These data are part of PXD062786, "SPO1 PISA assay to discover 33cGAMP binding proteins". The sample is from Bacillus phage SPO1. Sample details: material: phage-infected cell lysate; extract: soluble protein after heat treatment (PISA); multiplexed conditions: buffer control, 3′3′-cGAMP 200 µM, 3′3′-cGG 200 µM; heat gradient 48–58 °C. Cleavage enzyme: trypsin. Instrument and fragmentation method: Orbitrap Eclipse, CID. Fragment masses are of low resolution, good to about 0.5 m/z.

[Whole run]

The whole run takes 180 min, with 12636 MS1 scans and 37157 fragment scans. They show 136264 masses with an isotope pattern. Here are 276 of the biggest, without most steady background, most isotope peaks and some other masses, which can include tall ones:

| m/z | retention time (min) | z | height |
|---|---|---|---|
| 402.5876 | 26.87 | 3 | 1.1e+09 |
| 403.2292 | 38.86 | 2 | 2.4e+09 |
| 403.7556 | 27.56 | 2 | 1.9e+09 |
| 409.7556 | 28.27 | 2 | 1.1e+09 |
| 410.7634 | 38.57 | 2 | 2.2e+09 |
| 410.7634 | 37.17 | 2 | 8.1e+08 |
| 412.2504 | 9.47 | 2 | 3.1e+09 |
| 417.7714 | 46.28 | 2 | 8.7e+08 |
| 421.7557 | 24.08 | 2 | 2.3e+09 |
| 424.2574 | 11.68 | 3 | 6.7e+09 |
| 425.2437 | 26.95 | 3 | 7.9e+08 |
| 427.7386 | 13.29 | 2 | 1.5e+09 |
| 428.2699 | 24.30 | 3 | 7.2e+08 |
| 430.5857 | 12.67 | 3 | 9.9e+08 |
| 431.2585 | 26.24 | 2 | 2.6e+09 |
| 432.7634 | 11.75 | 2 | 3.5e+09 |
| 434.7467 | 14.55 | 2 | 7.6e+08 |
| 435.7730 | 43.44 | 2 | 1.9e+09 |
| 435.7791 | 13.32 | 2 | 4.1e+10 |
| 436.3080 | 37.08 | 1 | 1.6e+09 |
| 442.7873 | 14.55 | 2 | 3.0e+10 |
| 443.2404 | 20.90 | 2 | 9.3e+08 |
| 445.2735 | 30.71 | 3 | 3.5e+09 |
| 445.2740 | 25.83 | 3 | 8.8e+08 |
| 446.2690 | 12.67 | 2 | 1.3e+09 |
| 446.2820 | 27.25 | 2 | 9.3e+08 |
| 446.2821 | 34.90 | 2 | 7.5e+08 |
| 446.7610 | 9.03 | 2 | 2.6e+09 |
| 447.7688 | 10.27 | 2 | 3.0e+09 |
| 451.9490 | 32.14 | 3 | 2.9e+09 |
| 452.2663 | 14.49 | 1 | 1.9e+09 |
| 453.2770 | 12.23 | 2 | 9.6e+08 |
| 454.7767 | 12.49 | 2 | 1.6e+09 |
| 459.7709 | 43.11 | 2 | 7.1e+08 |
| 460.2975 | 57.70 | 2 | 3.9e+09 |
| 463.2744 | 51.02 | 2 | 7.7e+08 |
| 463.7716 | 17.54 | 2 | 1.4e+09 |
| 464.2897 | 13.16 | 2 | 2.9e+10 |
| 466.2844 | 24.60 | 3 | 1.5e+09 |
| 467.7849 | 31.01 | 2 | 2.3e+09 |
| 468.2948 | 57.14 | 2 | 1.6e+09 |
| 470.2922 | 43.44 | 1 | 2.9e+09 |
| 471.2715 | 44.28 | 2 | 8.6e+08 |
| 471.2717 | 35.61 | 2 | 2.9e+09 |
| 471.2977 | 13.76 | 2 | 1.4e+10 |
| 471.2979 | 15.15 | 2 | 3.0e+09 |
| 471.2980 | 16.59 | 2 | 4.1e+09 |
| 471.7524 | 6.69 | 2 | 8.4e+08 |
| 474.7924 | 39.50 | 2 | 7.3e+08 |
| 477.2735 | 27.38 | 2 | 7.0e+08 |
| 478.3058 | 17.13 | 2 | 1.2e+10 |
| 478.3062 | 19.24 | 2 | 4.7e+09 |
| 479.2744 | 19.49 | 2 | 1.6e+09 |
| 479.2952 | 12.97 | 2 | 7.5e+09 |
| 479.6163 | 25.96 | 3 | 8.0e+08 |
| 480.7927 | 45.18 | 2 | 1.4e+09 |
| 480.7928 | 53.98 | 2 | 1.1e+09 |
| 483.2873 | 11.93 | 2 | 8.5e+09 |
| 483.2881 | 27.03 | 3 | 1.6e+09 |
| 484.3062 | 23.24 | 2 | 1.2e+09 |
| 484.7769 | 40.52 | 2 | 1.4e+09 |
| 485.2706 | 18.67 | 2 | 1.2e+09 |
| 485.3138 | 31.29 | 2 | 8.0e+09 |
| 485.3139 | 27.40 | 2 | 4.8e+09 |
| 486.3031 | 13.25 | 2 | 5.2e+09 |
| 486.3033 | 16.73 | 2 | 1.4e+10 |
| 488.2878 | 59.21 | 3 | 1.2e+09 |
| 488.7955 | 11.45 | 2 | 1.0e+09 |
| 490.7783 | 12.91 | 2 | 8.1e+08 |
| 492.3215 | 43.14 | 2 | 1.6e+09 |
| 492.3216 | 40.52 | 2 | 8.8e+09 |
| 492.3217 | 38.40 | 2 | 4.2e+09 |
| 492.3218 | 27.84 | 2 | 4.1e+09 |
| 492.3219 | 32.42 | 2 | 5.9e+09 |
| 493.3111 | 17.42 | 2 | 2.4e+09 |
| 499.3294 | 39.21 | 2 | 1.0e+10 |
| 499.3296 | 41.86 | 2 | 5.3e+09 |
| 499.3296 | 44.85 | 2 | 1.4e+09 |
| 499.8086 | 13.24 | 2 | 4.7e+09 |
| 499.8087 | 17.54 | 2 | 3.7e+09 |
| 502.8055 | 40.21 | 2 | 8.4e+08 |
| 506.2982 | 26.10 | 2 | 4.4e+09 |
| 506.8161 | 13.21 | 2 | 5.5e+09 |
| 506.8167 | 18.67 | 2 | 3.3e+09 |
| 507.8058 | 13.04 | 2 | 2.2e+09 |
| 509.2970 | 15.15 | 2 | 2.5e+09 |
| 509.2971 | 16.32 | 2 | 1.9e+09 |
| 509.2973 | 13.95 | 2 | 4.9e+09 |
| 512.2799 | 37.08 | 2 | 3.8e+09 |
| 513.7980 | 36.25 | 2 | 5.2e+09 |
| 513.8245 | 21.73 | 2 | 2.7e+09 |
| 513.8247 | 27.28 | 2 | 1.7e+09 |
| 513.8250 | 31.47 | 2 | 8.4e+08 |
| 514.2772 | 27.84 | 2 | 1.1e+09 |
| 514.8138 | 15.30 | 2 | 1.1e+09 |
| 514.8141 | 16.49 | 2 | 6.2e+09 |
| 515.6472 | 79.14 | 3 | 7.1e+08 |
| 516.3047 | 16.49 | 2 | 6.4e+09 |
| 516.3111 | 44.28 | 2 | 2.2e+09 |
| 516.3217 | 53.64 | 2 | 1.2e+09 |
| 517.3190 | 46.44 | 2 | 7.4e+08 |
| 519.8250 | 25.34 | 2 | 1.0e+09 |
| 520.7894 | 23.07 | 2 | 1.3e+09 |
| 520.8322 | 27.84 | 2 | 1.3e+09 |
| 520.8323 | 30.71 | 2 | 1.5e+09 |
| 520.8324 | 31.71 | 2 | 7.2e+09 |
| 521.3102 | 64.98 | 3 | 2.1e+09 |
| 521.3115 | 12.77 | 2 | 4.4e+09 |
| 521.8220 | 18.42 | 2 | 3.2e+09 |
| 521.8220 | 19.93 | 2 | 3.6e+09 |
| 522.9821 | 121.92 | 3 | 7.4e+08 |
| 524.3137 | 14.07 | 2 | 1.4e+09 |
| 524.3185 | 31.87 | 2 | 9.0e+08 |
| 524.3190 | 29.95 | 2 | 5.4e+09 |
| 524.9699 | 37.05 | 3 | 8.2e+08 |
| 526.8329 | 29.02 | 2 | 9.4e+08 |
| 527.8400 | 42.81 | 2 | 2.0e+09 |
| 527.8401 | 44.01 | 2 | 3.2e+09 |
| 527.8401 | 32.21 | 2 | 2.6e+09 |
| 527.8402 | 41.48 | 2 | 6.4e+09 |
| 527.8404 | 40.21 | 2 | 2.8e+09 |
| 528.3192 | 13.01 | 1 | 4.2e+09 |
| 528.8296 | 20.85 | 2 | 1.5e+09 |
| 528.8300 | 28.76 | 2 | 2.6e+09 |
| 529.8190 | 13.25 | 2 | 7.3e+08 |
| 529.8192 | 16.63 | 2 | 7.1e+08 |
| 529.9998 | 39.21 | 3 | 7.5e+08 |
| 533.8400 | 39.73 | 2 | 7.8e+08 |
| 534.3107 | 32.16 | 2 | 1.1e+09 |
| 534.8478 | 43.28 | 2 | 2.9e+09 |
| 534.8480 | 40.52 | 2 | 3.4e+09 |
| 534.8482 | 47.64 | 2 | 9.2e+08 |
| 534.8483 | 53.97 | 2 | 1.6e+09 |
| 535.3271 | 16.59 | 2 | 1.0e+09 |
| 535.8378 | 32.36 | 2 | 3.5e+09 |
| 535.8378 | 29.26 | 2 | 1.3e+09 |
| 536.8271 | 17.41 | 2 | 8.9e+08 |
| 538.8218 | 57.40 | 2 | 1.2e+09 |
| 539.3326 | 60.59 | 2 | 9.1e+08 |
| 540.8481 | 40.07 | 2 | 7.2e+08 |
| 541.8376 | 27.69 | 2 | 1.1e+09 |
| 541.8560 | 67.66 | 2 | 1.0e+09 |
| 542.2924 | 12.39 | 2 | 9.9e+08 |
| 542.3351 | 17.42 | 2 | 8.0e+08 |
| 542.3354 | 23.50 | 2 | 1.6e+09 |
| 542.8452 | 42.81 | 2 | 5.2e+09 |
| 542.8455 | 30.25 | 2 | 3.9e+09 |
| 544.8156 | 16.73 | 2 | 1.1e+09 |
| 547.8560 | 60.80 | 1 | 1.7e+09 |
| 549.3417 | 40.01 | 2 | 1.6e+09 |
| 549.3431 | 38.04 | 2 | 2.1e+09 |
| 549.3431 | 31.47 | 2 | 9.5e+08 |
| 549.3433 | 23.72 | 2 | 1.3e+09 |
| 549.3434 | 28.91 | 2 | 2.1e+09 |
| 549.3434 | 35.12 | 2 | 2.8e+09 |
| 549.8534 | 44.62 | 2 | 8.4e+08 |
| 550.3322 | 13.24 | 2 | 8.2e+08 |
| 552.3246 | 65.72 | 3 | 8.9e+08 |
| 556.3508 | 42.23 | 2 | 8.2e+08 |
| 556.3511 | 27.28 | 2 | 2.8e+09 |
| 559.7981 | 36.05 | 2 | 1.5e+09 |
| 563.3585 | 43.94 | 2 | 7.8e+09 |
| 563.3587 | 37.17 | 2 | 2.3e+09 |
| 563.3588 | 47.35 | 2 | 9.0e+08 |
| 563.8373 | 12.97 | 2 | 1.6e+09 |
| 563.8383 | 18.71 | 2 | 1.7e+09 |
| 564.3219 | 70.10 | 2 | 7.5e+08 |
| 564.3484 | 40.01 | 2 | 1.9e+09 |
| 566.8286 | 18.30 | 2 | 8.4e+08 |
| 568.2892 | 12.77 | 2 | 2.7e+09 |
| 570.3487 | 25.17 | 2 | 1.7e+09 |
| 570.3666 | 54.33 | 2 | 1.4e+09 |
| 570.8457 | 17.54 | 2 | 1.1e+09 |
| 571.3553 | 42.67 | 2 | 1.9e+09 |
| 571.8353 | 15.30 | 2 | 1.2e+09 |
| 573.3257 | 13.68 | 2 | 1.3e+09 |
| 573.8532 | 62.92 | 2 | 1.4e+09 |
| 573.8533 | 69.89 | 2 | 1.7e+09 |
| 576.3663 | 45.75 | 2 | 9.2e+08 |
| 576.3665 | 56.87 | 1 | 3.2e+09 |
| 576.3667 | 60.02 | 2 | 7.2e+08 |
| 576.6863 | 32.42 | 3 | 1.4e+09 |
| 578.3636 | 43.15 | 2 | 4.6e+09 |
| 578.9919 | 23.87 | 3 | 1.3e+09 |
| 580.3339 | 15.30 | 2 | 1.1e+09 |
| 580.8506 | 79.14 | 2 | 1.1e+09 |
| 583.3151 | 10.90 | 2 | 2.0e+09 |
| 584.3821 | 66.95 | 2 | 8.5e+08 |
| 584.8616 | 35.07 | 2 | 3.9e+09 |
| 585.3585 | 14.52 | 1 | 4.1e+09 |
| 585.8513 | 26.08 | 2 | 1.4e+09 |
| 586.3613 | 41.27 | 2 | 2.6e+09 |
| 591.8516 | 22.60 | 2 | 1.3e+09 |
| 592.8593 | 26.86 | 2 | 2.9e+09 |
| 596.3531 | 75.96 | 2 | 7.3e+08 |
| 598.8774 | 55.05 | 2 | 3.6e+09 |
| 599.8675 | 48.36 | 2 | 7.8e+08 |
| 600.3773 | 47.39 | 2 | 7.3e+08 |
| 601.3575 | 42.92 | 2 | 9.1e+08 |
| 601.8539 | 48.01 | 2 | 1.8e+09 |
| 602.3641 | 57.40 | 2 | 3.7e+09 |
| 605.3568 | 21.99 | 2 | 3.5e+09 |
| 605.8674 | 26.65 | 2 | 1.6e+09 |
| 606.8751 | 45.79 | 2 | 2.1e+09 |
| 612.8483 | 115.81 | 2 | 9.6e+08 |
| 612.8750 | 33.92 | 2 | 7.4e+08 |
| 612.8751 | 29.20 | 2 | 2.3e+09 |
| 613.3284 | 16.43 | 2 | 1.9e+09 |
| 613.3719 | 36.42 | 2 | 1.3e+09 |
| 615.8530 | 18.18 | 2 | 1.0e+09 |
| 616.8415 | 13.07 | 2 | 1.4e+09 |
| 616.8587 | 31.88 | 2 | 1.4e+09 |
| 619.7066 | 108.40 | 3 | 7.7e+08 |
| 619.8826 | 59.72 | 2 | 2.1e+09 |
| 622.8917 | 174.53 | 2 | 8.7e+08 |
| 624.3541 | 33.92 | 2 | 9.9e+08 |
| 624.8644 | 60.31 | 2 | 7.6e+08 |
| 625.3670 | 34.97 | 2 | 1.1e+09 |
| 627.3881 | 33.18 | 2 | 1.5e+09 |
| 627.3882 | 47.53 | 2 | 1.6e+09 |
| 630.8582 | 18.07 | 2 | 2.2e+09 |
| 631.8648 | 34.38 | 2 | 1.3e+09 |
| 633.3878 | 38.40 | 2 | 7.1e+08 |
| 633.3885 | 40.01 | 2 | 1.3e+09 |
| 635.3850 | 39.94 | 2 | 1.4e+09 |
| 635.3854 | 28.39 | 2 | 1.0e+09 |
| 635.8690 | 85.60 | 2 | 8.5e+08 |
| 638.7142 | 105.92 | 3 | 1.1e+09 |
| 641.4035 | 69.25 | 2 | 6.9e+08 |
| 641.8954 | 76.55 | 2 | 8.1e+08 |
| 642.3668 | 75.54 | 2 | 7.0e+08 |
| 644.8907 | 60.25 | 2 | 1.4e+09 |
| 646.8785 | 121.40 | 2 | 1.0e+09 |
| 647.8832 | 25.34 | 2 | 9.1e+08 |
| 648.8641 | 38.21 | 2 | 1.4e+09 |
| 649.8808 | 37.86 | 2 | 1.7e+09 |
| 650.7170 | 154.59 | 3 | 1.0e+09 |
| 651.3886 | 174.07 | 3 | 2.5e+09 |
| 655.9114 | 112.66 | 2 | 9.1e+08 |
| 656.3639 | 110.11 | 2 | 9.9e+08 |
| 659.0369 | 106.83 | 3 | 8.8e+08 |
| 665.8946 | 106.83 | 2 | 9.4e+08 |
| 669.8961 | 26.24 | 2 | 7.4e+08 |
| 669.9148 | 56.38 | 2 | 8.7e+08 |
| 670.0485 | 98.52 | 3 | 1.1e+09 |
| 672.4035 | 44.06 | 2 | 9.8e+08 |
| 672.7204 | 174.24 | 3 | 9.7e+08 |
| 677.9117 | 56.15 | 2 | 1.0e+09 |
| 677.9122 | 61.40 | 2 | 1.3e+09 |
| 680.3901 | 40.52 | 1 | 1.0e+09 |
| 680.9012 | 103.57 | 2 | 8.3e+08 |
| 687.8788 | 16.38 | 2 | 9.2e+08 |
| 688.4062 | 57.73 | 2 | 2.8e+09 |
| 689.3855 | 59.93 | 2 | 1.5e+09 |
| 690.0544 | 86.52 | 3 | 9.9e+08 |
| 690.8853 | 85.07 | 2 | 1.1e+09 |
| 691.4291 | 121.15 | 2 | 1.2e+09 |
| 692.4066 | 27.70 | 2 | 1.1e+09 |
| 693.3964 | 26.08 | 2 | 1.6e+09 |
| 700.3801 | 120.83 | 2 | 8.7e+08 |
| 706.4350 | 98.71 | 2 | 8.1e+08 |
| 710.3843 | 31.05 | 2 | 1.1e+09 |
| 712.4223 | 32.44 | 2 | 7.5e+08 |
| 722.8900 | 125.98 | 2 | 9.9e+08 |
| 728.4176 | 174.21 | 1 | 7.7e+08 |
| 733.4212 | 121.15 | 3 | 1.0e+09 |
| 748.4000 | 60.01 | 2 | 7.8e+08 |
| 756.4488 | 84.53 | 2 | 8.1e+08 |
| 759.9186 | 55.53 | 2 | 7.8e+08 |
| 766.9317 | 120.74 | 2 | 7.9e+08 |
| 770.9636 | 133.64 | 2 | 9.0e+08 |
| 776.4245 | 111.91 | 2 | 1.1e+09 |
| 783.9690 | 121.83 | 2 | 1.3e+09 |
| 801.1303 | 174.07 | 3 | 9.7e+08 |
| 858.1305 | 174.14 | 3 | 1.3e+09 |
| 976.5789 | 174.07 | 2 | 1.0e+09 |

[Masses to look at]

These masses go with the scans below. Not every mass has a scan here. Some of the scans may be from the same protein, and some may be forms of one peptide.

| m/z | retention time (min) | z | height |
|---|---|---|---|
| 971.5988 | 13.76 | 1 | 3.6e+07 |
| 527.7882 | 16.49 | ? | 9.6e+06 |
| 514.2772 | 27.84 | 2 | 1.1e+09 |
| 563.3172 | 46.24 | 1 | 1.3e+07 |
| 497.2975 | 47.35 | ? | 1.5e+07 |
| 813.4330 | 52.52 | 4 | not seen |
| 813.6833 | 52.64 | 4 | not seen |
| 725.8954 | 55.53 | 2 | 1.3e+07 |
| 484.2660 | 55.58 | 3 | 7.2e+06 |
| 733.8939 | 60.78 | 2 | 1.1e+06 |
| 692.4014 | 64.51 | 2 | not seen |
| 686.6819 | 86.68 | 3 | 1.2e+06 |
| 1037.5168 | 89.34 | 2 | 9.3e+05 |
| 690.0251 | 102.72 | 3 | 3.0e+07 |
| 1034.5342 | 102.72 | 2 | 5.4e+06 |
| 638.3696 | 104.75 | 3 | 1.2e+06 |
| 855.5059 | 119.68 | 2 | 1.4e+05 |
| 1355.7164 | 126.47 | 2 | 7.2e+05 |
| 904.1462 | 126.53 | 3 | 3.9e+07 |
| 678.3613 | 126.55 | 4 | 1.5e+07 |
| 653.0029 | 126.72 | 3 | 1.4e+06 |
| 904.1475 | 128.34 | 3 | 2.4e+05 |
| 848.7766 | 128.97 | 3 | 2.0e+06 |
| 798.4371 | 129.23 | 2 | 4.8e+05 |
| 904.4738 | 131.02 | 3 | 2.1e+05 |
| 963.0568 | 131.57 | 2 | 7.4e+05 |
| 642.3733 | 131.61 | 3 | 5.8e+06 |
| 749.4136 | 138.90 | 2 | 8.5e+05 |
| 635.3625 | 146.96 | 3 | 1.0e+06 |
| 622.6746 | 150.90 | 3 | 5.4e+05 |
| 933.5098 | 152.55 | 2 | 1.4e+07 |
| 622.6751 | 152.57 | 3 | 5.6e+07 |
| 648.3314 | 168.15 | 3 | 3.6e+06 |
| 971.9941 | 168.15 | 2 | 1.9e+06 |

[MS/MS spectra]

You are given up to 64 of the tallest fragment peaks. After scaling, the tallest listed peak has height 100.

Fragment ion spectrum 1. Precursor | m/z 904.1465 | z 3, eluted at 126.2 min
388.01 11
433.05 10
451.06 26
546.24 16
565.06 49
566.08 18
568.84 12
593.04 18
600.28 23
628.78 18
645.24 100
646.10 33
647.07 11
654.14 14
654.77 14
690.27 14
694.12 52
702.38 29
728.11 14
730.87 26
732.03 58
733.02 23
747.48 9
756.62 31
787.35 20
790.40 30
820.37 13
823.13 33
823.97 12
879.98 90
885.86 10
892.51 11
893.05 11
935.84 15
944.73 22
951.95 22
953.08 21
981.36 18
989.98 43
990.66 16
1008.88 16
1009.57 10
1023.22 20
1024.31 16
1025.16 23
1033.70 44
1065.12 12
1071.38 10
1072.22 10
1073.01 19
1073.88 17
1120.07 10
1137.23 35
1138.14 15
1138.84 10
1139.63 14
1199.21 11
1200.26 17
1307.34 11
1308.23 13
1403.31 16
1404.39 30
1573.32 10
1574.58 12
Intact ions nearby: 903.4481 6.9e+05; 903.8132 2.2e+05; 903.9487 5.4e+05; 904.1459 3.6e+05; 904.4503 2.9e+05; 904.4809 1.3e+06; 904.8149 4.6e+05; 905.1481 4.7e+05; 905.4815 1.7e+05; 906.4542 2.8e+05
Candidate sequences:
1) [TMTpro]-QLVSPAGNQGFGLNAEEENK[TMTpro]: high, 99%
Explained peaks: 451.06 [y_1 +K[TMTpro]]; 565.06 [y_2 +N]; 694.12 [y_3 +E]; 823.13 [y_4 +E]; 1023.22 [y_6 +AE]; 1137.23 [y_7 +N]; 1307.34 [y_9 +GL]; 654.14 [y_9++]; 728.11 [y_10++ +F]; 756.62 [y_11++ +G]; 820.37 [y_12++ +Q]; 989.98 [y_16++]; 1033.70 [y_17++ +S]; 1139.63 [y_19++ +LV]; 433.05 [b_1 +[TMTpro]-Q]; 645.24 [b_3 +LV]; 1071.38 [b_8]; 628.78 [b_10++ +QG]; 702.38 [b_11++ +F]; 730.87 [b_12++ +G]; 787.35 [b_13++ +L]; 879.98 [b_15++ +NA]; 944.73 [b_16++ +E]; 1008.88 [b_17++ +E]; 566.08 [y_2 isotope]; 646.10 [b_3 isotope]; 823.97 [y_4 isotope]; 1024.31 [y_6 isotope]; 1138.14 [y_7 isotope]

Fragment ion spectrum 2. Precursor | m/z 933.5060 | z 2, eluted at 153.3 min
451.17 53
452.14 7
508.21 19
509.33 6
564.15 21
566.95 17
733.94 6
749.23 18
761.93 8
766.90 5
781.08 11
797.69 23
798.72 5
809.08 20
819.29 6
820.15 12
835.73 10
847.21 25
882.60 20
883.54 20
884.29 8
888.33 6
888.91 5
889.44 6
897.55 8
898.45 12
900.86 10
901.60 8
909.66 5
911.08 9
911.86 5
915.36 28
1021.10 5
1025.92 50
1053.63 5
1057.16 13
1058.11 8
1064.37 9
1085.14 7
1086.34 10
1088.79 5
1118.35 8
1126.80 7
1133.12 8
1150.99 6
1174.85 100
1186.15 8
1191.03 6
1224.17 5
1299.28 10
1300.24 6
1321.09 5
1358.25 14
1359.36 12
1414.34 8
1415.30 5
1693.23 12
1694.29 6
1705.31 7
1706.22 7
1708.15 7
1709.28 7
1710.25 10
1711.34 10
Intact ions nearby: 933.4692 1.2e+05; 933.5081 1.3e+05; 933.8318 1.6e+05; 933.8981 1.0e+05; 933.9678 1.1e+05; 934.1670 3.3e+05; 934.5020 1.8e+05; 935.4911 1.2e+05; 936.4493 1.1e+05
Candidate sequences:
1) [TMTpro]-FDLTYIGEDGK[TMTpro]: high, 99%
Explained peaks: 451.17 [y_1 +K[TMTpro]]; 508.21 [y_2 +G]; 809.08 [y_5 +GED]; 1085.14 [y_7 +YI]; 1186.15 [y_8 +T]; 1299.28 [y_9 +L]; 1414.34 [y_10 +D]; 566.95 [b_2 +[TMTpro]-FD]; 781.08 [b_4 +LT]; 1057.16 [b_6 +YI]; 1358.25 [b_9 +GED]; 733.94 [y_4-H2O]; 1086.34 [a_7]; 509.33 [y_2 isotope]; 1058.11 [b_6 isotope]; 1300.24 [y_9 isotope]; 1359.36 [b_9 isotope]

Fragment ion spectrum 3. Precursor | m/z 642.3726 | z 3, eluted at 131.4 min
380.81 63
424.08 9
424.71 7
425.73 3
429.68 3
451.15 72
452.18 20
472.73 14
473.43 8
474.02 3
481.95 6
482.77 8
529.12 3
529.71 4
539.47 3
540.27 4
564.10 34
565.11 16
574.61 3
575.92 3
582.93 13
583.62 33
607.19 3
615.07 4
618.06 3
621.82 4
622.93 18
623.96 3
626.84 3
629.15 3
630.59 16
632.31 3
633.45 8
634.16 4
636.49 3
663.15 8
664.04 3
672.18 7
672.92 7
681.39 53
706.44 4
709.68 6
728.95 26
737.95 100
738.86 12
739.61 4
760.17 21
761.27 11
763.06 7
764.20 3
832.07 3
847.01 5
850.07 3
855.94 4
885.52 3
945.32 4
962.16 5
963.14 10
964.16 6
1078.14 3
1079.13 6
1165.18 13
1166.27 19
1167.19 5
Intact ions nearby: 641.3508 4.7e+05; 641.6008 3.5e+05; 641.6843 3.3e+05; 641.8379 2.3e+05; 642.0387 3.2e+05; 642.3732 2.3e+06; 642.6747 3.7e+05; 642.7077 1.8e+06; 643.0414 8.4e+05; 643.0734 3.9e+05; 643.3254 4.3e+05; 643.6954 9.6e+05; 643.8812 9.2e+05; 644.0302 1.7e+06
Candidate sequences:
1) [TMTpro]-SELESIDSPVIK[TMTpro]: high, 99%
Explained peaks: 451.15 [y_1 +K[TMTpro]]; 564.10 [y_2 +I]; 663.15 [y_3 +V]; 760.17 [y_4 +P]; 380.81 [y_4++]; 424.08 [y_5++ +S]; 962.16 [y_6 +D]; 634.16 [b_3 +[TMTpro]-SEL]; 763.06 [b_4 +E]; 850.07 [b_5 +S]; 963.14 [b_6 +I]; 1078.14 [b_7 +D]; 1165.18 [b_8 +S]; 583.62 [b_8++]; 681.39 [b_10++ +PV]; 737.95 [b_11++ +I]; 452.18 [y_1 isotope]; 565.11 [y_2 isotope]; 664.04 [y_3 isotope]; 761.27 [y_4 isotope]; 764.20 [b_4 isotope]; 964.16 [b_6 isotope]

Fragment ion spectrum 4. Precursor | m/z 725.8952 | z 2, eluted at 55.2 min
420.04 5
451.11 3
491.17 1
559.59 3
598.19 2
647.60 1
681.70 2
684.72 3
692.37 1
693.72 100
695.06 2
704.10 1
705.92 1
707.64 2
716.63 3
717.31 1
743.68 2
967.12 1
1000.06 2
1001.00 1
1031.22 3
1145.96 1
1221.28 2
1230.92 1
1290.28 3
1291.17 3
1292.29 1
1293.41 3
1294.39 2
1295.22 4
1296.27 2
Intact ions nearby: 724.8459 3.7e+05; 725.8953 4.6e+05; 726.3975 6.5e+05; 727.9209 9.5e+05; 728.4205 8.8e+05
Candidate sequences:
1) [TMTpro]-DASQM[Oxidation]FK[TMTpro]: fairly high, 90%
Explained peaks: 451.11 [y_1 +K[TMTpro]]; 598.19 [y_2 +F]; 1031.22 [y_6]; 420.04 [b_1 +[TMTpro]-D]; 716.63 [precursor-H2O++]

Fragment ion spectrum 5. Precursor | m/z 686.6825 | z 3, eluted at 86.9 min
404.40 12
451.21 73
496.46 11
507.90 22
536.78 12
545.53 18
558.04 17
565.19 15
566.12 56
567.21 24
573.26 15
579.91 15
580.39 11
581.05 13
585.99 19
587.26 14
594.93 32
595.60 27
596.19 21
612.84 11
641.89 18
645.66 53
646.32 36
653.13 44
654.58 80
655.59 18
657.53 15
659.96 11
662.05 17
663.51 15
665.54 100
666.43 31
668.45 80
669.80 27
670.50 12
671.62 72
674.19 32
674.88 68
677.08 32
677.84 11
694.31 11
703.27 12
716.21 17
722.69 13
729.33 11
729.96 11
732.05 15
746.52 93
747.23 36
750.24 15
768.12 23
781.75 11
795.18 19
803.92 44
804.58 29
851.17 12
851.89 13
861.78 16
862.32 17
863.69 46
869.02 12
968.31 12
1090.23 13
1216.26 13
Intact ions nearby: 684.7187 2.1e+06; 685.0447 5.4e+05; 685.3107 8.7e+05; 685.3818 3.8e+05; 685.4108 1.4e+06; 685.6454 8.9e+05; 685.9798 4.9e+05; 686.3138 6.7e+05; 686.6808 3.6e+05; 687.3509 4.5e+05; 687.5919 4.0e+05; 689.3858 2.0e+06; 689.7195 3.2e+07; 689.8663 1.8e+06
Candidate sequences:
1) [TMTpro]-GYASPYM[Oxidation]VTDSDK[TMTpro]: high, 99%
Explained peaks: 451.21 [y_1 +K[TMTpro]]; 566.12 [y_2 +D]; 653.13 [y_3 +S]; 768.12 [y_4 +D]; 968.31 [y_6 +VT]; 558.04 [y_7++ +M[Oxidation]]; 732.05 [y_10++ +SPY]; 596.19 [b_3 +[TMTpro]-GYA]; 1090.23 [b_7]; 545.53 [b_7++]; 594.93 [b_8++ +V]; 645.66 [b_9++ +T]; 703.27 [b_10++ +D]; 746.52 [b_11++ +S]; 750.24 [y_4-H2O]; 851.17 [y_5-H2O]; 694.31 [b_10-H2O++]; 567.21 [y_2 isotope]

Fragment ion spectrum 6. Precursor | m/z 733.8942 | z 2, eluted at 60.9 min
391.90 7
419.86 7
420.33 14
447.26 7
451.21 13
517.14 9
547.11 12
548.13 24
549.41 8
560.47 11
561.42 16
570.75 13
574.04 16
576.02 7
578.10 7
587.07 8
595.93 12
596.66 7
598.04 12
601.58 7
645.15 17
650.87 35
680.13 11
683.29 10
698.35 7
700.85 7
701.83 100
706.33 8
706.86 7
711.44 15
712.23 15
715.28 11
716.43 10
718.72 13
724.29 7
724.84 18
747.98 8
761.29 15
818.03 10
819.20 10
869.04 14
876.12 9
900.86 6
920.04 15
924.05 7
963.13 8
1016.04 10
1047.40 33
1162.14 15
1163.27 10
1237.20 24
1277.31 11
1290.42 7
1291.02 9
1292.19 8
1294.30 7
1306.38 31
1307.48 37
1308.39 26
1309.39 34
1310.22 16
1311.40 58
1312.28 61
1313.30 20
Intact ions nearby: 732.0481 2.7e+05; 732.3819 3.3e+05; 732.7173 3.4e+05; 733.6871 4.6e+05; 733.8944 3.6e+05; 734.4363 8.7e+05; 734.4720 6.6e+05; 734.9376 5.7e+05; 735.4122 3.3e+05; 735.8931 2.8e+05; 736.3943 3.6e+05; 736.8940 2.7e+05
Candidate sequences:
1) [TMTpro]-DASQM[Dioxidation]FK[TMTpro]: low, 40%
Explained peaks: 451.21 [y_1 +K[TMTpro]]; 598.04 [y_2 +F]; 761.29 [y_3 +M[Dioxidation]]; 1047.40 [y_6 +ASQ]; 420.33 [b_1 +[TMTpro]-D]; 578.10 [b_3 +AS]; 706.33 [b_4 +Q]; 724.84 [precursor-H2O++]

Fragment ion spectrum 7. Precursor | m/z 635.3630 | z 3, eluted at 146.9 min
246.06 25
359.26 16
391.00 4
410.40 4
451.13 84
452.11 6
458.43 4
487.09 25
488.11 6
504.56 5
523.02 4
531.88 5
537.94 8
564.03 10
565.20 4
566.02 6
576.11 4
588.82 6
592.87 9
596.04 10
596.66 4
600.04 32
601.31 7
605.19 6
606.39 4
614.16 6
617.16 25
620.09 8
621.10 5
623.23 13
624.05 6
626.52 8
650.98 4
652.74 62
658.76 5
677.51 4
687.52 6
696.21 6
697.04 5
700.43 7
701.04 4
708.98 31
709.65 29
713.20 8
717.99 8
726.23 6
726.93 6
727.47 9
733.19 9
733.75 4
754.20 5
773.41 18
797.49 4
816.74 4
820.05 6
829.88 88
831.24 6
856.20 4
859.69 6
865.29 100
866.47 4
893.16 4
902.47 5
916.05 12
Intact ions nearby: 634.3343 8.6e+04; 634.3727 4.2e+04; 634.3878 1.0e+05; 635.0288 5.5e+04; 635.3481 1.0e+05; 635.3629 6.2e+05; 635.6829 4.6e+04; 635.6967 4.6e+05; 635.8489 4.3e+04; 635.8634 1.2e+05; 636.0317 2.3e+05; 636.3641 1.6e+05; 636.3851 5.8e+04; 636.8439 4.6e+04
Candidate sequences:
1) [TMTpro]-AQTLTDEQILQLAR: fairly high, 90%
Explained peaks: 246.06 [y_2 +AR]; 359.26 [y_3 +L]; 487.09 [y_4 +Q]; 600.04 [y_5 +L]; 713.20 [y_6 +I]; 605.19 [b_3 +[TMTpro]-AQT]; 717.99 [b_4 +L]; 596.04 [b_8++]; 652.74 [b_9++ +I]; 708.98 [b_10++ +L]; 773.41 [b_11++ +Q]; 829.88 [b_12++ +L]; 865.29 [b_13++ +A]; 488.11 [y_4 isotope]

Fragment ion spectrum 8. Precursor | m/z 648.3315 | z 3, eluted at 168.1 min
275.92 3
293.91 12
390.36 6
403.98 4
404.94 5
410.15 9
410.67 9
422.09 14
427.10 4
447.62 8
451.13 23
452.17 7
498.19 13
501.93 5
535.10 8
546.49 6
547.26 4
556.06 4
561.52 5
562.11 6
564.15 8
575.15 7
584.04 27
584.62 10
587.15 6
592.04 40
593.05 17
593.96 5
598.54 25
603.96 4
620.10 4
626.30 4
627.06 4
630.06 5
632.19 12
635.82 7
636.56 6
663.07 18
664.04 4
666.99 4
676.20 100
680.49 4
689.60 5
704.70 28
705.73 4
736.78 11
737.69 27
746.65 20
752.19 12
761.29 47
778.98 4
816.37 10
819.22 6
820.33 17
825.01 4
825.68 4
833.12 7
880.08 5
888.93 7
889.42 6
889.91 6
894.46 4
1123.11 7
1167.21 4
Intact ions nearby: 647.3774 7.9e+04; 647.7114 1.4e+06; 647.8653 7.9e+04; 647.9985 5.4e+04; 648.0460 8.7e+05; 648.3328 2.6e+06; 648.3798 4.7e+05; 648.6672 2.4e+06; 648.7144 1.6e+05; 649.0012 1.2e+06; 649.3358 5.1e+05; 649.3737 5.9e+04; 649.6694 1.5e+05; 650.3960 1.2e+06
Candidate sequences:
1) [TMTpro]-AAFNADTDGLAGIQQF: high, 99%
Explained peaks: 293.91 [y_2 +QF]; 422.09 [y_3 +Q]; 535.10 [y_4 +I]; 592.04 [y_5 +G]; 663.07 [y_6 +A]; 894.46 [b_6]; 447.62 [b_6++]; 498.19 [b_7++ +T]; 584.04 [b_9++ +DG]; 676.20 [b_11++ +LA]; 704.70 [b_12++ +G]; 761.29 [b_13++ +I]; 889.42 [b_15++ +QQ]; 275.92 [y_2-H2O]; 403.98 [y_3-H2O]; 752.19 [b_13-H2O++]; 816.37 [b_14-H2O++ or y_8-NH3]; 593.05 [y_5 isotope]; 664.04 [y_6 isotope]

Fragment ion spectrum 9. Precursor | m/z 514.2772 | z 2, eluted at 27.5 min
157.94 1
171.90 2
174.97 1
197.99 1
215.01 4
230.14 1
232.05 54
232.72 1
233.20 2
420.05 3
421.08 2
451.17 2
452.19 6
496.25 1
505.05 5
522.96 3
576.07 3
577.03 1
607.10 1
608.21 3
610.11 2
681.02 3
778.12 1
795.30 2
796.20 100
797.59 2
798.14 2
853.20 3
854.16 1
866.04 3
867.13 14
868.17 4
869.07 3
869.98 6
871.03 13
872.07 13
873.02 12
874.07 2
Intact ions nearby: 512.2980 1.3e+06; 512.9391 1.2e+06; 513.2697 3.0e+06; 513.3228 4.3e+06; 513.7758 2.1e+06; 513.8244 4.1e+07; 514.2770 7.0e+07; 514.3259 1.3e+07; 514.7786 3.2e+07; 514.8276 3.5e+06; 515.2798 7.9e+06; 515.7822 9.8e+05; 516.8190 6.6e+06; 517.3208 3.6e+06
Candidate sequences:
1) [TMTpro]-FASADGR: high, 99%
Explained peaks: 174.97 [y_1 +R]; 232.05 [y_2 +G]; 576.07 [y_6]; 452.19 [b_1 +[TMTpro]-F]; 796.20 [b_5]; 853.20 [b_6 +G]; 215.01 [y_2-NH3]; 577.03 [y_6 isotope]; 854.16 [b_6 isotope]

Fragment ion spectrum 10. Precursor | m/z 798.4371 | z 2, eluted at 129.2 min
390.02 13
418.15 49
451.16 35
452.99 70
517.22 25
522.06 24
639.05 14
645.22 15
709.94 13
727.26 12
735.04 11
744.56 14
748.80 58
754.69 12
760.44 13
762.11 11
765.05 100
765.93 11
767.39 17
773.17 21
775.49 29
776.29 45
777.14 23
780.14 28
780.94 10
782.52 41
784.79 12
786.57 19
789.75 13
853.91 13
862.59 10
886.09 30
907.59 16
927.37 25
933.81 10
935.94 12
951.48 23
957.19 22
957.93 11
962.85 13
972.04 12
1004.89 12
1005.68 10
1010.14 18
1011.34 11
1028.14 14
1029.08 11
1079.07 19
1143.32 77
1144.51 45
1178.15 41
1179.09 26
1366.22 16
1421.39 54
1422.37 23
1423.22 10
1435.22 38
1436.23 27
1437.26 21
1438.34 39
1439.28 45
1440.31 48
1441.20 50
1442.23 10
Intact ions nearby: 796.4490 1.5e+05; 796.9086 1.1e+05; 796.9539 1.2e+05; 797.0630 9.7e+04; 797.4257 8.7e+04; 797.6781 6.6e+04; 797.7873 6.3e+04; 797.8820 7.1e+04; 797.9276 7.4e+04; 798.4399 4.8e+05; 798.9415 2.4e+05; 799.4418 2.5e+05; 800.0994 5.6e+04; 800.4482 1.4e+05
Candidate sequences:
1) [TMTpro]-LVQQLAADYDR: high, 99%
Explained peaks: 452.99 [y_3 +YDR]; 639.05 [y_5 +AD]; 709.94 [y_6 +A]; 1079.07 [y_9 +QQL]; 1178.15 [y_10 +V]; 418.15 [b_1 +[TMTpro]-L]; 517.22 [b_2 +V]; 645.22 [b_3 +Q]; 773.17 [b_4 +Q]; 886.09 [b_5 +L]; 957.19 [b_6 +A]; 1143.32 [b_8 +AD]; 1421.39 [b_10 +YD]; 390.02 [a_1]; 1144.51 [b_8 isotope]; 1179.09 [y_10 isotope]; 1422.37 [b_10 isotope]

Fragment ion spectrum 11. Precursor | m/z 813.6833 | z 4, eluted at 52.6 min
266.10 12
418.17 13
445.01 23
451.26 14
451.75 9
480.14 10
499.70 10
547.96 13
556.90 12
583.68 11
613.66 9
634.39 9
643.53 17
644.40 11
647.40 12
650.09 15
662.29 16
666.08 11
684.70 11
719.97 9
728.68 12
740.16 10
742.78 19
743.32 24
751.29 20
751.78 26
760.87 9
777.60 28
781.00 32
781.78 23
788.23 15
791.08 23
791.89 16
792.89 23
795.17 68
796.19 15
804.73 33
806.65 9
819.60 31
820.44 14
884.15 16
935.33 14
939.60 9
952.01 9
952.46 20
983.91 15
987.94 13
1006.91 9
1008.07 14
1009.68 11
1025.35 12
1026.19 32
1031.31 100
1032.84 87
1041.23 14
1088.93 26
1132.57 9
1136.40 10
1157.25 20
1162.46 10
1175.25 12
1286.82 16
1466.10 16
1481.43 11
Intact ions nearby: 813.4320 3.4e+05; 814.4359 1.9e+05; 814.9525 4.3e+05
Candidate sequences:
1) [TMTpro]-EEVVQGQTTAHQPQEGDDNK[TMTpro]K[TMTpro] at M+1: high, 99%
Explained peaks: 451.26 [y_1 +K[TMTpro]]; 556.90 [y_4++ +DNK[TMTpro]]; 884.15 [y_10++]; 952.46 [y_11++ +H]; 987.94 [y_12++ +A]; 1088.93 [y_14++ +TT]; 788.23 [y_16+++ +GQ]; 662.29 [b_3 +[TMTpro]-EEV]; 742.78 [b_11++]; 983.91 [b_15++]; 634.39 [a_3]

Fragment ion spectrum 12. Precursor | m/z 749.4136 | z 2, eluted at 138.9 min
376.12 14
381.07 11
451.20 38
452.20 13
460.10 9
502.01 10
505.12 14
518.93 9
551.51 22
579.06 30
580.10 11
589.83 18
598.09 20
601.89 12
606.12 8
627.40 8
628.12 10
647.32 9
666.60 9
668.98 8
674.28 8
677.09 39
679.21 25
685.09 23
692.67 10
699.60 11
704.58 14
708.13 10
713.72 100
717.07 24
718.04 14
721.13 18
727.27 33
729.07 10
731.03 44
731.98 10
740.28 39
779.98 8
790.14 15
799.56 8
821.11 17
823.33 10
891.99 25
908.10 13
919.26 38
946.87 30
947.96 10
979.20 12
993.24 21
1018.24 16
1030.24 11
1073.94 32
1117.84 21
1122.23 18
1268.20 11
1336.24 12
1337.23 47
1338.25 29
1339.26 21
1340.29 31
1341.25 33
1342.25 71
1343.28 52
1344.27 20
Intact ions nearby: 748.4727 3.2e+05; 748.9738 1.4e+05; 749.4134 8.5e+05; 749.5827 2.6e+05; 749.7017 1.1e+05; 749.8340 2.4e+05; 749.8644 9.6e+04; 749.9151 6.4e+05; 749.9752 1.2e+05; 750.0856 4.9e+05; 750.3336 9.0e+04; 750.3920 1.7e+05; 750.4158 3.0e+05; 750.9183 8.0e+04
Candidate sequences:
1) [TMTpro]-AETALEVFASR: high, 99%
Explained peaks: 579.06 [y_5]; 708.13 [y_6 +E]; 821.11 [y_7 +L]; 993.24 [y_9 +TA]; 1122.23 [y_10 +E]; 376.12 [b_1 +[TMTpro]-A]; 505.12 [b_2 +E]; 606.12 [b_3 +T]; 677.09 [b_4 +A]; 790.14 [b_5 +L]; 919.26 [b_6 +E]; 1018.24 [b_7 +V]; 740.28 [precursor-H2O++]; 580.10 [y_5 isotope]

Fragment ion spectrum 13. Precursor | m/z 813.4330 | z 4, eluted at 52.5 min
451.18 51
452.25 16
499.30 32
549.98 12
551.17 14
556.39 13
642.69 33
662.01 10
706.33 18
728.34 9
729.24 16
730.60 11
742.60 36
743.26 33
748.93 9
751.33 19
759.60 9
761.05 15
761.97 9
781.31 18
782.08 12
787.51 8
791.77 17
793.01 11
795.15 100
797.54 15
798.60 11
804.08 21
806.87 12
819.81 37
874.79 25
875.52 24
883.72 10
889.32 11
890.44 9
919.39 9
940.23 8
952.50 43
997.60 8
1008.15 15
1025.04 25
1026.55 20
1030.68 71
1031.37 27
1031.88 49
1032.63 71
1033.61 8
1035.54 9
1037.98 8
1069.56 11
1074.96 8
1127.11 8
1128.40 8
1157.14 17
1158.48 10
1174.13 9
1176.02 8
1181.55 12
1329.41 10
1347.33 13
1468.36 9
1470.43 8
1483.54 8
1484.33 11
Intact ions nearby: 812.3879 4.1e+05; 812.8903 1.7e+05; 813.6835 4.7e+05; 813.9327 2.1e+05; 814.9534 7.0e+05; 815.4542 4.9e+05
Candidate sequences:
1) [TMTpro]-EEVVQGQTTAHQPQEGDDNK[TMTpro]K[TMTpro]: high, 99%
Explained peaks: 451.18 [y_1 +K[TMTpro]]; 883.72 [y_2 +K[TMTpro]]; 997.60 [y_3 +N]; 499.30 [y_3++]; 819.81 [y_9++]; 952.50 [y_11++ +HQ]; 1181.55 [y_16++]; 889.32 [b_5]; 742.60 [b_11++]; 806.87 [b_12++ +Q]; 919.39 [b_14++ +PQ]; 452.25 [y_1 isotope]

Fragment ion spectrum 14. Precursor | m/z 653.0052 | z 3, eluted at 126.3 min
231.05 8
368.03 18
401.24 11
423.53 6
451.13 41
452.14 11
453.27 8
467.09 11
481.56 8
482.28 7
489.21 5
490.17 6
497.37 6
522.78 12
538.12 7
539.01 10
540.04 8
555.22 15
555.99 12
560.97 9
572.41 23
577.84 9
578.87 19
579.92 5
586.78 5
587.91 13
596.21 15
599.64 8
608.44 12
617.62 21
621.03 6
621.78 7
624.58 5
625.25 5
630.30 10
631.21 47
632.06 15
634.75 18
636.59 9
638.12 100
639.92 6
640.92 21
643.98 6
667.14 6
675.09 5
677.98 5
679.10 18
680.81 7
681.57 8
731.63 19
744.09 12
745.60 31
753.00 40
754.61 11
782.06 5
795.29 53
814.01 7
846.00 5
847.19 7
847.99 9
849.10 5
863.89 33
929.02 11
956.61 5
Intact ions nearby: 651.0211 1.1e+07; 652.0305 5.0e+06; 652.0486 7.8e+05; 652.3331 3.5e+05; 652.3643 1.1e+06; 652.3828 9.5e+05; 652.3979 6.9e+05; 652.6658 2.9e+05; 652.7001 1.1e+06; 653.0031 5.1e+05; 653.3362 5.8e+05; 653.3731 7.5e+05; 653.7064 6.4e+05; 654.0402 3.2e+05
Candidate sequences:
1) [TMTpro]-AALAIGADGVM[Oxidation]AEVHPD: high, 99%
Explained peaks: 231.05 [y_2 +PD]; 368.03 [y_3 +H]; 467.09 [y_4 +V]; 596.21 [y_5 +E]; 667.14 [y_6 +A]; 578.87 [y_11++]; 631.21 [b_4]; 522.78 [b_9++]; 572.41 [b_10++ +V]; 681.57 [b_12++ +M[Oxidation]A]; 745.60 [b_13++ +E]; 795.29 [b_14++ +V]; 863.89 [b_15++ +H]; 632.06 [b_4 isotope]

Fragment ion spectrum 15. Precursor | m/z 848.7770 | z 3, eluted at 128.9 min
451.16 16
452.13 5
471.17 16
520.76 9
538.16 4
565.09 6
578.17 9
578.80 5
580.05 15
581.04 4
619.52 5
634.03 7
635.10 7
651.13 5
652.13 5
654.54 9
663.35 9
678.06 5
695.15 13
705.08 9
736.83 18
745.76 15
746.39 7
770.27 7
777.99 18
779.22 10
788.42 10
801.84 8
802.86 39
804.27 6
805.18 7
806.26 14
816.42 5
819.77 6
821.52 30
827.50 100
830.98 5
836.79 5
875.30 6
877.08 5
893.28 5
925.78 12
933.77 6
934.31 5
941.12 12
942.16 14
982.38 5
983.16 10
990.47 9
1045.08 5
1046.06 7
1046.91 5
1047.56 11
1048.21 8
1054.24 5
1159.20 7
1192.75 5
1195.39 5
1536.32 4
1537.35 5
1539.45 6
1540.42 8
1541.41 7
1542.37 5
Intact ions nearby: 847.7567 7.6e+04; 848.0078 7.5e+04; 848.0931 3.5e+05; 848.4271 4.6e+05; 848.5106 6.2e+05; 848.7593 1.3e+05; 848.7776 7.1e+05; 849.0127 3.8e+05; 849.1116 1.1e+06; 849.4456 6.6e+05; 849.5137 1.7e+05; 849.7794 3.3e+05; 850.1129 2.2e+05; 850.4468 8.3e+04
Candidate sequences:
1) [TMTpro]-TLDAVHVDTSM[Oxidation]LVM[Oxidation]DEK[TMTpro]: high, 99%
Explained peaks: 451.16 [y_1 +K[TMTpro]]; 580.05 [y_2 +E]; 695.15 [y_3 +D]; 1054.24 [y_6 +LVM[Oxidation]]; 634.03 [b_3 +[TMTpro]-TLD]; 705.08 [b_4 +A]; 804.27 [b_5 +V]; 520.76 [b_7++ +HV]; 578.17 [b_8++ +D]; 745.76 [b_11++ +TSM[Oxidation]]; 925.78 [b_14++ +LVM[Oxidation]]; 983.16 [b_15++ +D]; 1047.56 [b_16++ +E]; 678.06 [y_3-NH3]; 663.35 [b_10-H2O++]; 736.83 [b_11-H2O++]; 471.17 [b_6++ or y_5++]; 802.86 [y_11++ or b_12++]; 941.12 [y_5 or b_6]; 452.13 [y_1 isotope]; 581.04 [y_2 isotope]

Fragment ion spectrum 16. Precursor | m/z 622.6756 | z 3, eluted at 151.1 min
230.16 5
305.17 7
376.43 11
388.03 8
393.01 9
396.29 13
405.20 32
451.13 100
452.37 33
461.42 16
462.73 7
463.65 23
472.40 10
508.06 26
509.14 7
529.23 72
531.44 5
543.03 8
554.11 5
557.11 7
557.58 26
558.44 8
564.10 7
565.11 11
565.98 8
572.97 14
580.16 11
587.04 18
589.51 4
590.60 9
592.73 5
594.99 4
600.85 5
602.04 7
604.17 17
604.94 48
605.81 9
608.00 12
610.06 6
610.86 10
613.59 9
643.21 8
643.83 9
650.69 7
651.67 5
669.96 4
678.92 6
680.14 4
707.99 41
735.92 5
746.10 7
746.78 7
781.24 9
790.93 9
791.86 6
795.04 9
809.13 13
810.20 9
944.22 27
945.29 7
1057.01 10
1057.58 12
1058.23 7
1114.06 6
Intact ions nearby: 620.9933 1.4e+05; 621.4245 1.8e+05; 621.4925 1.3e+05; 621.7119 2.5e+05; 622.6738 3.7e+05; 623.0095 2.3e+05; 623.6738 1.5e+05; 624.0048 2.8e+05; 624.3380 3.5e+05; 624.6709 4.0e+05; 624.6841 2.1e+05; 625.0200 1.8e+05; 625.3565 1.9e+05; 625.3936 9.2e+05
The same neutral mass as scan 2, at another charge, but 2 min earlier. Recurring here: scan 2's b_4, b_6, y_1, y_2 and y_5.
Candidate sequences:
1) [TMTpro]-FDLTYIGEDGK[TMTpro]: high, 99%
Explained peaks: 451.13 [y_1 +K[TMTpro]]; 508.06 [y_2 +G]; 376.43 [y_4++ +ED]; 809.13 [y_5 +G]; 405.20 [y_5++]; 461.42 [y_6++ +I]; 543.03 [y_7++ +Y]; 781.24 [b_4]; 944.22 [b_5 +Y]; 1057.58 [b_6 +I]; 529.23 [b_6++]; 557.58 [b_7++ +G]; 463.65 [b_5-H2O++]; 707.99 [y_10++ or b_10++]; 509.14 [y_2 isotope]; 945.29 [b_5 isotope]

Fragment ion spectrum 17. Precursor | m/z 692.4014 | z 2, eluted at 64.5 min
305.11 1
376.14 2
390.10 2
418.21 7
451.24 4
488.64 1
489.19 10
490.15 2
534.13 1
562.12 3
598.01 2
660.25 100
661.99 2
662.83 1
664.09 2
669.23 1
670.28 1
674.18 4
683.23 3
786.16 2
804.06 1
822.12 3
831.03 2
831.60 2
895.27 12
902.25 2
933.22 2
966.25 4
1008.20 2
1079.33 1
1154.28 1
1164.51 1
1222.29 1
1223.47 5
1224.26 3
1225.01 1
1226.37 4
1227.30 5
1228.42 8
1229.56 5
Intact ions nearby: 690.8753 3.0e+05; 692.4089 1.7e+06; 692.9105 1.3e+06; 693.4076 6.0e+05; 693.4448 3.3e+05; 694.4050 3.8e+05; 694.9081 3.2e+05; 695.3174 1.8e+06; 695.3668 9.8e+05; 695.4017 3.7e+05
Candidate sequences:
1) [TMTpro]-AADELEK[TMTpro]: fairly high, 85%
Explained peaks: 451.24 [y_1 +K[TMTpro]]; 933.22 [b_6]; 674.18 [b_4-NH3]; 683.23 [precursor-H2O++]

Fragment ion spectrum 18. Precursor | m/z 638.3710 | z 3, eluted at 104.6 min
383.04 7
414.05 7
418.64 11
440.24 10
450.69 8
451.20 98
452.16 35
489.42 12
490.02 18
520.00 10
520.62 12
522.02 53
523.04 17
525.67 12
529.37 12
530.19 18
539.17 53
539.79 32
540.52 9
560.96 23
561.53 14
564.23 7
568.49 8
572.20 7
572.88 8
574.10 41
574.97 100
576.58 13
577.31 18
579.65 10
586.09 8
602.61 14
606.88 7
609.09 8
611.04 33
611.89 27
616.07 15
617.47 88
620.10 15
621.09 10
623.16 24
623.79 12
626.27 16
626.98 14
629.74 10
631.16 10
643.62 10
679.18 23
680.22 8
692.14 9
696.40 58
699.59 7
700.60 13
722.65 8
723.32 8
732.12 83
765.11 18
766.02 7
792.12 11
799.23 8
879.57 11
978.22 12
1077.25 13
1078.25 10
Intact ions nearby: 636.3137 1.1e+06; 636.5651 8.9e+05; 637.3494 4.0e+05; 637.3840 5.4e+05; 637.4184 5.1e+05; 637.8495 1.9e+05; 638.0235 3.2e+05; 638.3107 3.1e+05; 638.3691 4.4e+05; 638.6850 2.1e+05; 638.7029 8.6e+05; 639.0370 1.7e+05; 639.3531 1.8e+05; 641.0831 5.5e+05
Candidate sequences:
1) [TMTpro]-SAYGPVVVAQN[Deamidated]AK[TMTpro]: medium, 75%
2) [TMTpro]-SAYGPVVVAQ[Deamidated]NAK[TMTpro]: very low, 5%
Explained peaks for the leading candidate: 451.20 [y_1 +K[TMTpro]]; 522.02 [y_2 +A]; 765.11 [y_4 +QN[Deamidated]]; 383.04 [y_4++]; 418.64 [y_5++ +A]; 616.07 [y_9++]; 626.27 [b_3 +[TMTpro]-SAY]; 440.24 [b_6++ +GPV]; 978.22 [b_7 +V]; 1077.25 [b_8 +V]; 539.17 [b_8++]; 574.97 [b_9++ +A]; 696.40 [b_11++ +QN[Deamidated]]; 732.12 [b_12++ +A]; 606.88 [y_9-H2O++]; 452.16 [y_1 isotope]; 523.04 [y_2 isotope]; 766.02 [y_4 isotope]; 1078.25 [b_8 isotope]

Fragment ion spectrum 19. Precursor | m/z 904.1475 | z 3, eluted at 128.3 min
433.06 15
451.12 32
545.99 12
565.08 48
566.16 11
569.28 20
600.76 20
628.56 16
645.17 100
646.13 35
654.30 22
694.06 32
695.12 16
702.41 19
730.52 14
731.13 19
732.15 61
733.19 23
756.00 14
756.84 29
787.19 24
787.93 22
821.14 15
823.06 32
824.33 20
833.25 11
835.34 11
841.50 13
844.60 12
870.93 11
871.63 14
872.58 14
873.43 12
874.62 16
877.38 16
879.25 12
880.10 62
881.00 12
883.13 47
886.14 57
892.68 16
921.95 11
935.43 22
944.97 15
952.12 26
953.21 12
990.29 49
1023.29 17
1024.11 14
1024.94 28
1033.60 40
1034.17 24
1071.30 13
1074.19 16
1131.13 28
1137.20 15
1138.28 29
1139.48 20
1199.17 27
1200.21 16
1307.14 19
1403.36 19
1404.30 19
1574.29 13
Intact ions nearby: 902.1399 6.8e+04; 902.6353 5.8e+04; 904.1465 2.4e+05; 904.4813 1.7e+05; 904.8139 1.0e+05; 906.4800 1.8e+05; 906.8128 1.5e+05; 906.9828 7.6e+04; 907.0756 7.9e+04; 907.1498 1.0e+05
Same precursor as scan 1, but 2 min later. Shared peaks include scan 1's y_2, y_3, y_4, y_6, y_7, y_9++, y_16++ and y_17++.
Candidate sequences:
1) [TMTpro]-QLVSPAGNQGFGLNAEEENK[TMTpro]: high, 99%
Explained peaks: 451.12 [y_1 +K[TMTpro]]; 565.08 [y_2 +N]; 694.06 [y_3 +E]; 823.06 [y_4 +E]; 952.12 [y_5 +E]; 1023.29 [y_6 +A]; 1137.20 [y_7 +N]; 569.28 [y_7++]; 654.30 [y_9++ +GL]; 756.00 [y_11++ +GF]; 877.38 [y_13++ +NQ]; 990.29 [y_16++ +PAG]; 1033.60 [y_17++ +S]; 545.99 [b_2 +[TMTpro]-QL]; 645.17 [b_3 +V]; 732.15 [b_4 +S]; 1071.30 [b_8]; 628.56 [b_10++ +QG]; 1403.36 [b_11 +F]; 702.41 [b_11++]; 731.13 [b_12++ +G]; 787.19 [b_13++ +L]; 844.60 [b_14++ +N]; 880.10 [b_15++ +A]; 835.34 [b_14-H2O++]; 870.93 [b_15-H2O++]; 433.06 [b_1 or y_1-H2O]; 566.16 [y_2 isotope]; 646.13 [b_3 isotope]; 695.12 [y_3 isotope]; 733.19 [b_4 isotope]; 953.21 [y_5 isotope]; 1024.11 [y_6 isotope]; 1404.30 [b_11 isotope]

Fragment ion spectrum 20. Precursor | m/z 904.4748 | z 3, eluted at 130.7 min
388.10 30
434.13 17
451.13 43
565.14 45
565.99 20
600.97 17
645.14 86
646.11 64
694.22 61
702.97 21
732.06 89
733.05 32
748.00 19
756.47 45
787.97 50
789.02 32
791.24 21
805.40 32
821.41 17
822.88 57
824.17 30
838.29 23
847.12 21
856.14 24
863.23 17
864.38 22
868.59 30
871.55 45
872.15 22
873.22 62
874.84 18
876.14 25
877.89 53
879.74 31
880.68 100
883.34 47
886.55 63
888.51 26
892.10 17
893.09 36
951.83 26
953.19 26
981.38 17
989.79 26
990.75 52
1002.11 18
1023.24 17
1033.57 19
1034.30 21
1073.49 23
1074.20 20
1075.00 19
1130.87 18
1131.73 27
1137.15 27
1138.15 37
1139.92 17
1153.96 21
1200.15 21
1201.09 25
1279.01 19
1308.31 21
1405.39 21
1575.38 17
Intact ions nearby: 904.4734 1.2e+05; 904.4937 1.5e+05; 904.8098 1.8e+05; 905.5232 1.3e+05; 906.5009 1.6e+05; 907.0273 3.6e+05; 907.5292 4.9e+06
Against scan 19, the neutral mass is about 0.98 Da heavier. Shared peaks include that scan's b_3, y_1, y_2, y_3, y_6, y_11++ and y_16++.
Candidate sequences:
1) [TMTpro]-QLVSPAGN[Deamidated]QGFGLNAEEENK[TMTpro]: low, 50%
2) [TMTpro]-QLVSPAGNQ[Deamidated]GFGLNAEEENK[TMTpro]: very low, 20%
3) [TMTpro]-Q[Deamidated]LVSPAGNQGFGLNAEEENK[TMTpro]: very low, 15%
Explained peaks for the leading candidate: 451.13 [y_1 +K[TMTpro]]; 565.14 [y_2 +N]; 694.22 [y_3 +E]; 1023.24 [y_6 +AEE]; 756.47 [y_11++]; 877.89 [y_13++ +N[Deamidated]Q]; 990.75 [y_16++ +PAG]; 1034.30 [y_17++ +S]; 1139.92 [y_19++ +LV]; 645.14 [b_3 +[TMTpro]-QLV]; 702.97 [b_11++]; 787.97 [b_13++ +GL]; 880.68 [b_15++ +NA]; 434.13 [y_1-NH3]; 981.38 [y_16-H2O++]; 883.34 [b_6-NH3]; 871.55 [b_15-H2O++]; 1130.87 [b_19++ or y_19-H2O++]; 565.99 [y_2 isotope]

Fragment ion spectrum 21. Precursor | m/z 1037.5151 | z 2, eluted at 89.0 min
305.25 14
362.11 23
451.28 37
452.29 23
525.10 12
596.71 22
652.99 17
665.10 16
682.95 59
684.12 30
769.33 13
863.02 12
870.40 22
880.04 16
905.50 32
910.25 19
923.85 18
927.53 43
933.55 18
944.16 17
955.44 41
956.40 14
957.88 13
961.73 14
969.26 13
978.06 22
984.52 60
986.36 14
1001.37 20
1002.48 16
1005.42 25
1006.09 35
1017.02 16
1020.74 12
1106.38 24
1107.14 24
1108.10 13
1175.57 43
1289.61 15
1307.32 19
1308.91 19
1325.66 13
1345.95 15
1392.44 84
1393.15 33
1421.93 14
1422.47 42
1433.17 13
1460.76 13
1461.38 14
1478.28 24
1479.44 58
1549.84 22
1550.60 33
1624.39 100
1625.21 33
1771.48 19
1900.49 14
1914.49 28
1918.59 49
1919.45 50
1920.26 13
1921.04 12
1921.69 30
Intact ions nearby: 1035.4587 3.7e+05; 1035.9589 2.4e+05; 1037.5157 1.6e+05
Candidate sequences:
1) [TMTpro]-GYASPYM[Dioxidation]VTDSDK[TMTpro]: low, 40%
Explained peaks: 451.28 [y_1 +K[TMTpro]]; 1549.84 [y_11]; 362.11 [b_1 +[TMTpro]-G]; 525.10 [b_2 +Y]; 1106.38 [b_7]; 665.10 [b_4-H2O]

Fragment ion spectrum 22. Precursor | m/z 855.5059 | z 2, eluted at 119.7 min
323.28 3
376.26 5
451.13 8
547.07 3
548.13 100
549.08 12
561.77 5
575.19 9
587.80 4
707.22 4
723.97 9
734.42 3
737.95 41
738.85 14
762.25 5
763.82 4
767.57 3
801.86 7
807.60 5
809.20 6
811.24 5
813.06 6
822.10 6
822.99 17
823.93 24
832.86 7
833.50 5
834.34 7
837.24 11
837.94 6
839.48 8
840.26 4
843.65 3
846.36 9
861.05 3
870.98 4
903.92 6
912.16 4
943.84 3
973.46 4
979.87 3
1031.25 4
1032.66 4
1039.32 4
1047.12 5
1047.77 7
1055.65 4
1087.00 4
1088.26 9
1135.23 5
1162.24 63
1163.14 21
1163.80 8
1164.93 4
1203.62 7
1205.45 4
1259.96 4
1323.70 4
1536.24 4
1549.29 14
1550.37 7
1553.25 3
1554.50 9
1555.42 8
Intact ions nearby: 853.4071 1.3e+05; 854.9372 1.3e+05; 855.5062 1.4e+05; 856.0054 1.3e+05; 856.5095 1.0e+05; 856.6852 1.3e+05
Candidate sequences:
1) [TMTpro]-AGAAYLPVDPK[TMTpro]: high, 99%
Explained peaks: 451.13 [y_1 +K[TMTpro]]; 548.13 [y_2 +P]; 762.25 [y_4 +VD]; 376.26 [b_1 +[TMTpro]-A]; 575.19 [b_4 +GAA]; 737.95 [b_5 +Y]; 1162.24 [b_9]; 547.07 [a_4]; 846.36 [precursor-H2O++]; 549.08 [y_2 isotope]; 738.85 [b_5 isotope]; 1163.14 [b_9 isotope]

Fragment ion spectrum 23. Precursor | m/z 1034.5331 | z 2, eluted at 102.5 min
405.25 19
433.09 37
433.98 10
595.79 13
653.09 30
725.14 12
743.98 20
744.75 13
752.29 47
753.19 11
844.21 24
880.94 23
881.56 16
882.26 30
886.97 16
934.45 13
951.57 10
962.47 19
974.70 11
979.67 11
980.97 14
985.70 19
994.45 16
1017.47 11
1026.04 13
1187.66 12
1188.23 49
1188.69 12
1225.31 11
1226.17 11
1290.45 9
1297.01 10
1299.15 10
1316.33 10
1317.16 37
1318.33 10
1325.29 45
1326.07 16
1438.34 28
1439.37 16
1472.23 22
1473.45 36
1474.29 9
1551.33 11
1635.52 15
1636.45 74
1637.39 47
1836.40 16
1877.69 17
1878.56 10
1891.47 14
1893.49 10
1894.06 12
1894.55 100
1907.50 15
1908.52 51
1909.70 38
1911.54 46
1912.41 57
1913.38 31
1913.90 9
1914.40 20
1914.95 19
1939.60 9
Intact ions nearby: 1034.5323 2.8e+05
Candidate sequences:
1) [TMTpro]-QYGVESQEVLNQVDR: fairly high, 90%
Explained peaks: 743.98 [y_6]; 1187.66 [y_10]; 1316.33 [y_11 +E]; 1635.52 [y_14 +YGV]; 433.09 [b_1 +[TMTpro]-Q]; 653.09 [b_3 +YG]; 752.29 [b_4 +V]; 1225.31 [b_8]; 405.25 [a_1]; 433.98 [b_1 isotope]; 753.19 [b_4 isotope]

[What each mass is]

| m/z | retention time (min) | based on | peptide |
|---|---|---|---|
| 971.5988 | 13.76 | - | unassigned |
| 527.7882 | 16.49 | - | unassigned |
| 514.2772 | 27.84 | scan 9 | [TMTpro]-FASADGR |
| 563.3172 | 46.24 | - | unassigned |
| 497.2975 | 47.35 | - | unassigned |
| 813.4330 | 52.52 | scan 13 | [TMTpro]-EEVVQGQTTAHQPQEGDDNK[TMTpro]K[TMTpro] |
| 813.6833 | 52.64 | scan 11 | [TMTpro]-EEVVQGQTTAHQPQEGDDNK[TMTpro]K[TMTpro] at M+1 |
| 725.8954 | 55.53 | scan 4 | [TMTpro]-DASQM[Oxidation]FK[TMTpro] |
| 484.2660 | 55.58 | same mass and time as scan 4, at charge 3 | [TMTpro]-DASQM[Oxidation]FK[TMTpro] |
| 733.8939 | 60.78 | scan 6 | [TMTpro]-DASQM[Dioxidation]FK[TMTpro] (only a guess) |
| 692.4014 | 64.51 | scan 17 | [TMTpro]-AADELEK[TMTpro] |
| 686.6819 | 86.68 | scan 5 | [TMTpro]-GYASPYM[Oxidation]VTDSDK[TMTpro] |
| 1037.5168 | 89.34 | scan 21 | [TMTpro]-GYASPYM[Dioxidation]VTDSDK[TMTpro] (only a guess) |
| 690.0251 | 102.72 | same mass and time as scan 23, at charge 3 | [TMTpro]-QYGVESQEVLNQVDR |
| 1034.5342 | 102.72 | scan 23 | [TMTpro]-QYGVESQEVLNQVDR |
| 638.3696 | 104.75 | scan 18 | [TMTpro]-SAYGPVVVAQN[Deamidated]AK[TMTpro] (site uncertain) |
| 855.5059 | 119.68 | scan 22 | [TMTpro]-AGAAYLPVDPK[TMTpro] |
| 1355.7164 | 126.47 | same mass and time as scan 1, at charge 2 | [TMTpro]-QLVSPAGNQGFGLNAEEENK[TMTpro] |
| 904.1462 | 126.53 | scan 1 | [TMTpro]-QLVSPAGNQGFGLNAEEENK[TMTpro] |
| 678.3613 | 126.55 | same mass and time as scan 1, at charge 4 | [TMTpro]-QLVSPAGNQGFGLNAEEENK[TMTpro] |
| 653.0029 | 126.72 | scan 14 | [TMTpro]-AALAIGADGVM[Oxidation]AEVHPD |
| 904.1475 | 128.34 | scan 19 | [TMTpro]-QLVSPAGNQGFGLNAEEENK[TMTpro] |
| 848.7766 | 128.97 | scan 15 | [TMTpro]-TLDAVHVDTSM[Oxidation]LVM[Oxidation]DEK[TMTpro] |
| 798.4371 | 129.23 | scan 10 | [TMTpro]-LVQQLAADYDR |
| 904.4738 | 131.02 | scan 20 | [TMTpro]-QLVSPAGN[Deamidated]QGFGLNAEEENK[TMTpro] (site uncertain) |
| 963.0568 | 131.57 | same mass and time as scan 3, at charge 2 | [TMTpro]-SELESIDSPVIK[TMTpro] |
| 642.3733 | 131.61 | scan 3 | [TMTpro]-SELESIDSPVIK[TMTpro] |
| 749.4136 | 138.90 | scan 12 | [TMTpro]-AETALEVFASR |
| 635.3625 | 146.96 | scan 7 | [TMTpro]-AQTLTDEQILQLAR |
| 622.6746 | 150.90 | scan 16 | [TMTpro]-FDLTYIGEDGK[TMTpro] |
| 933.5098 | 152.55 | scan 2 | [TMTpro]-FDLTYIGEDGK[TMTpro] |
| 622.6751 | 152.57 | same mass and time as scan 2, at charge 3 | [TMTpro]-FDLTYIGEDGK[TMTpro] |
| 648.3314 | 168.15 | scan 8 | [TMTpro]-AAFNADTDGLAGIQQF |
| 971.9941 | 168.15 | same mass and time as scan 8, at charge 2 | [TMTpro]-AAFNADTDGLAGIQQF |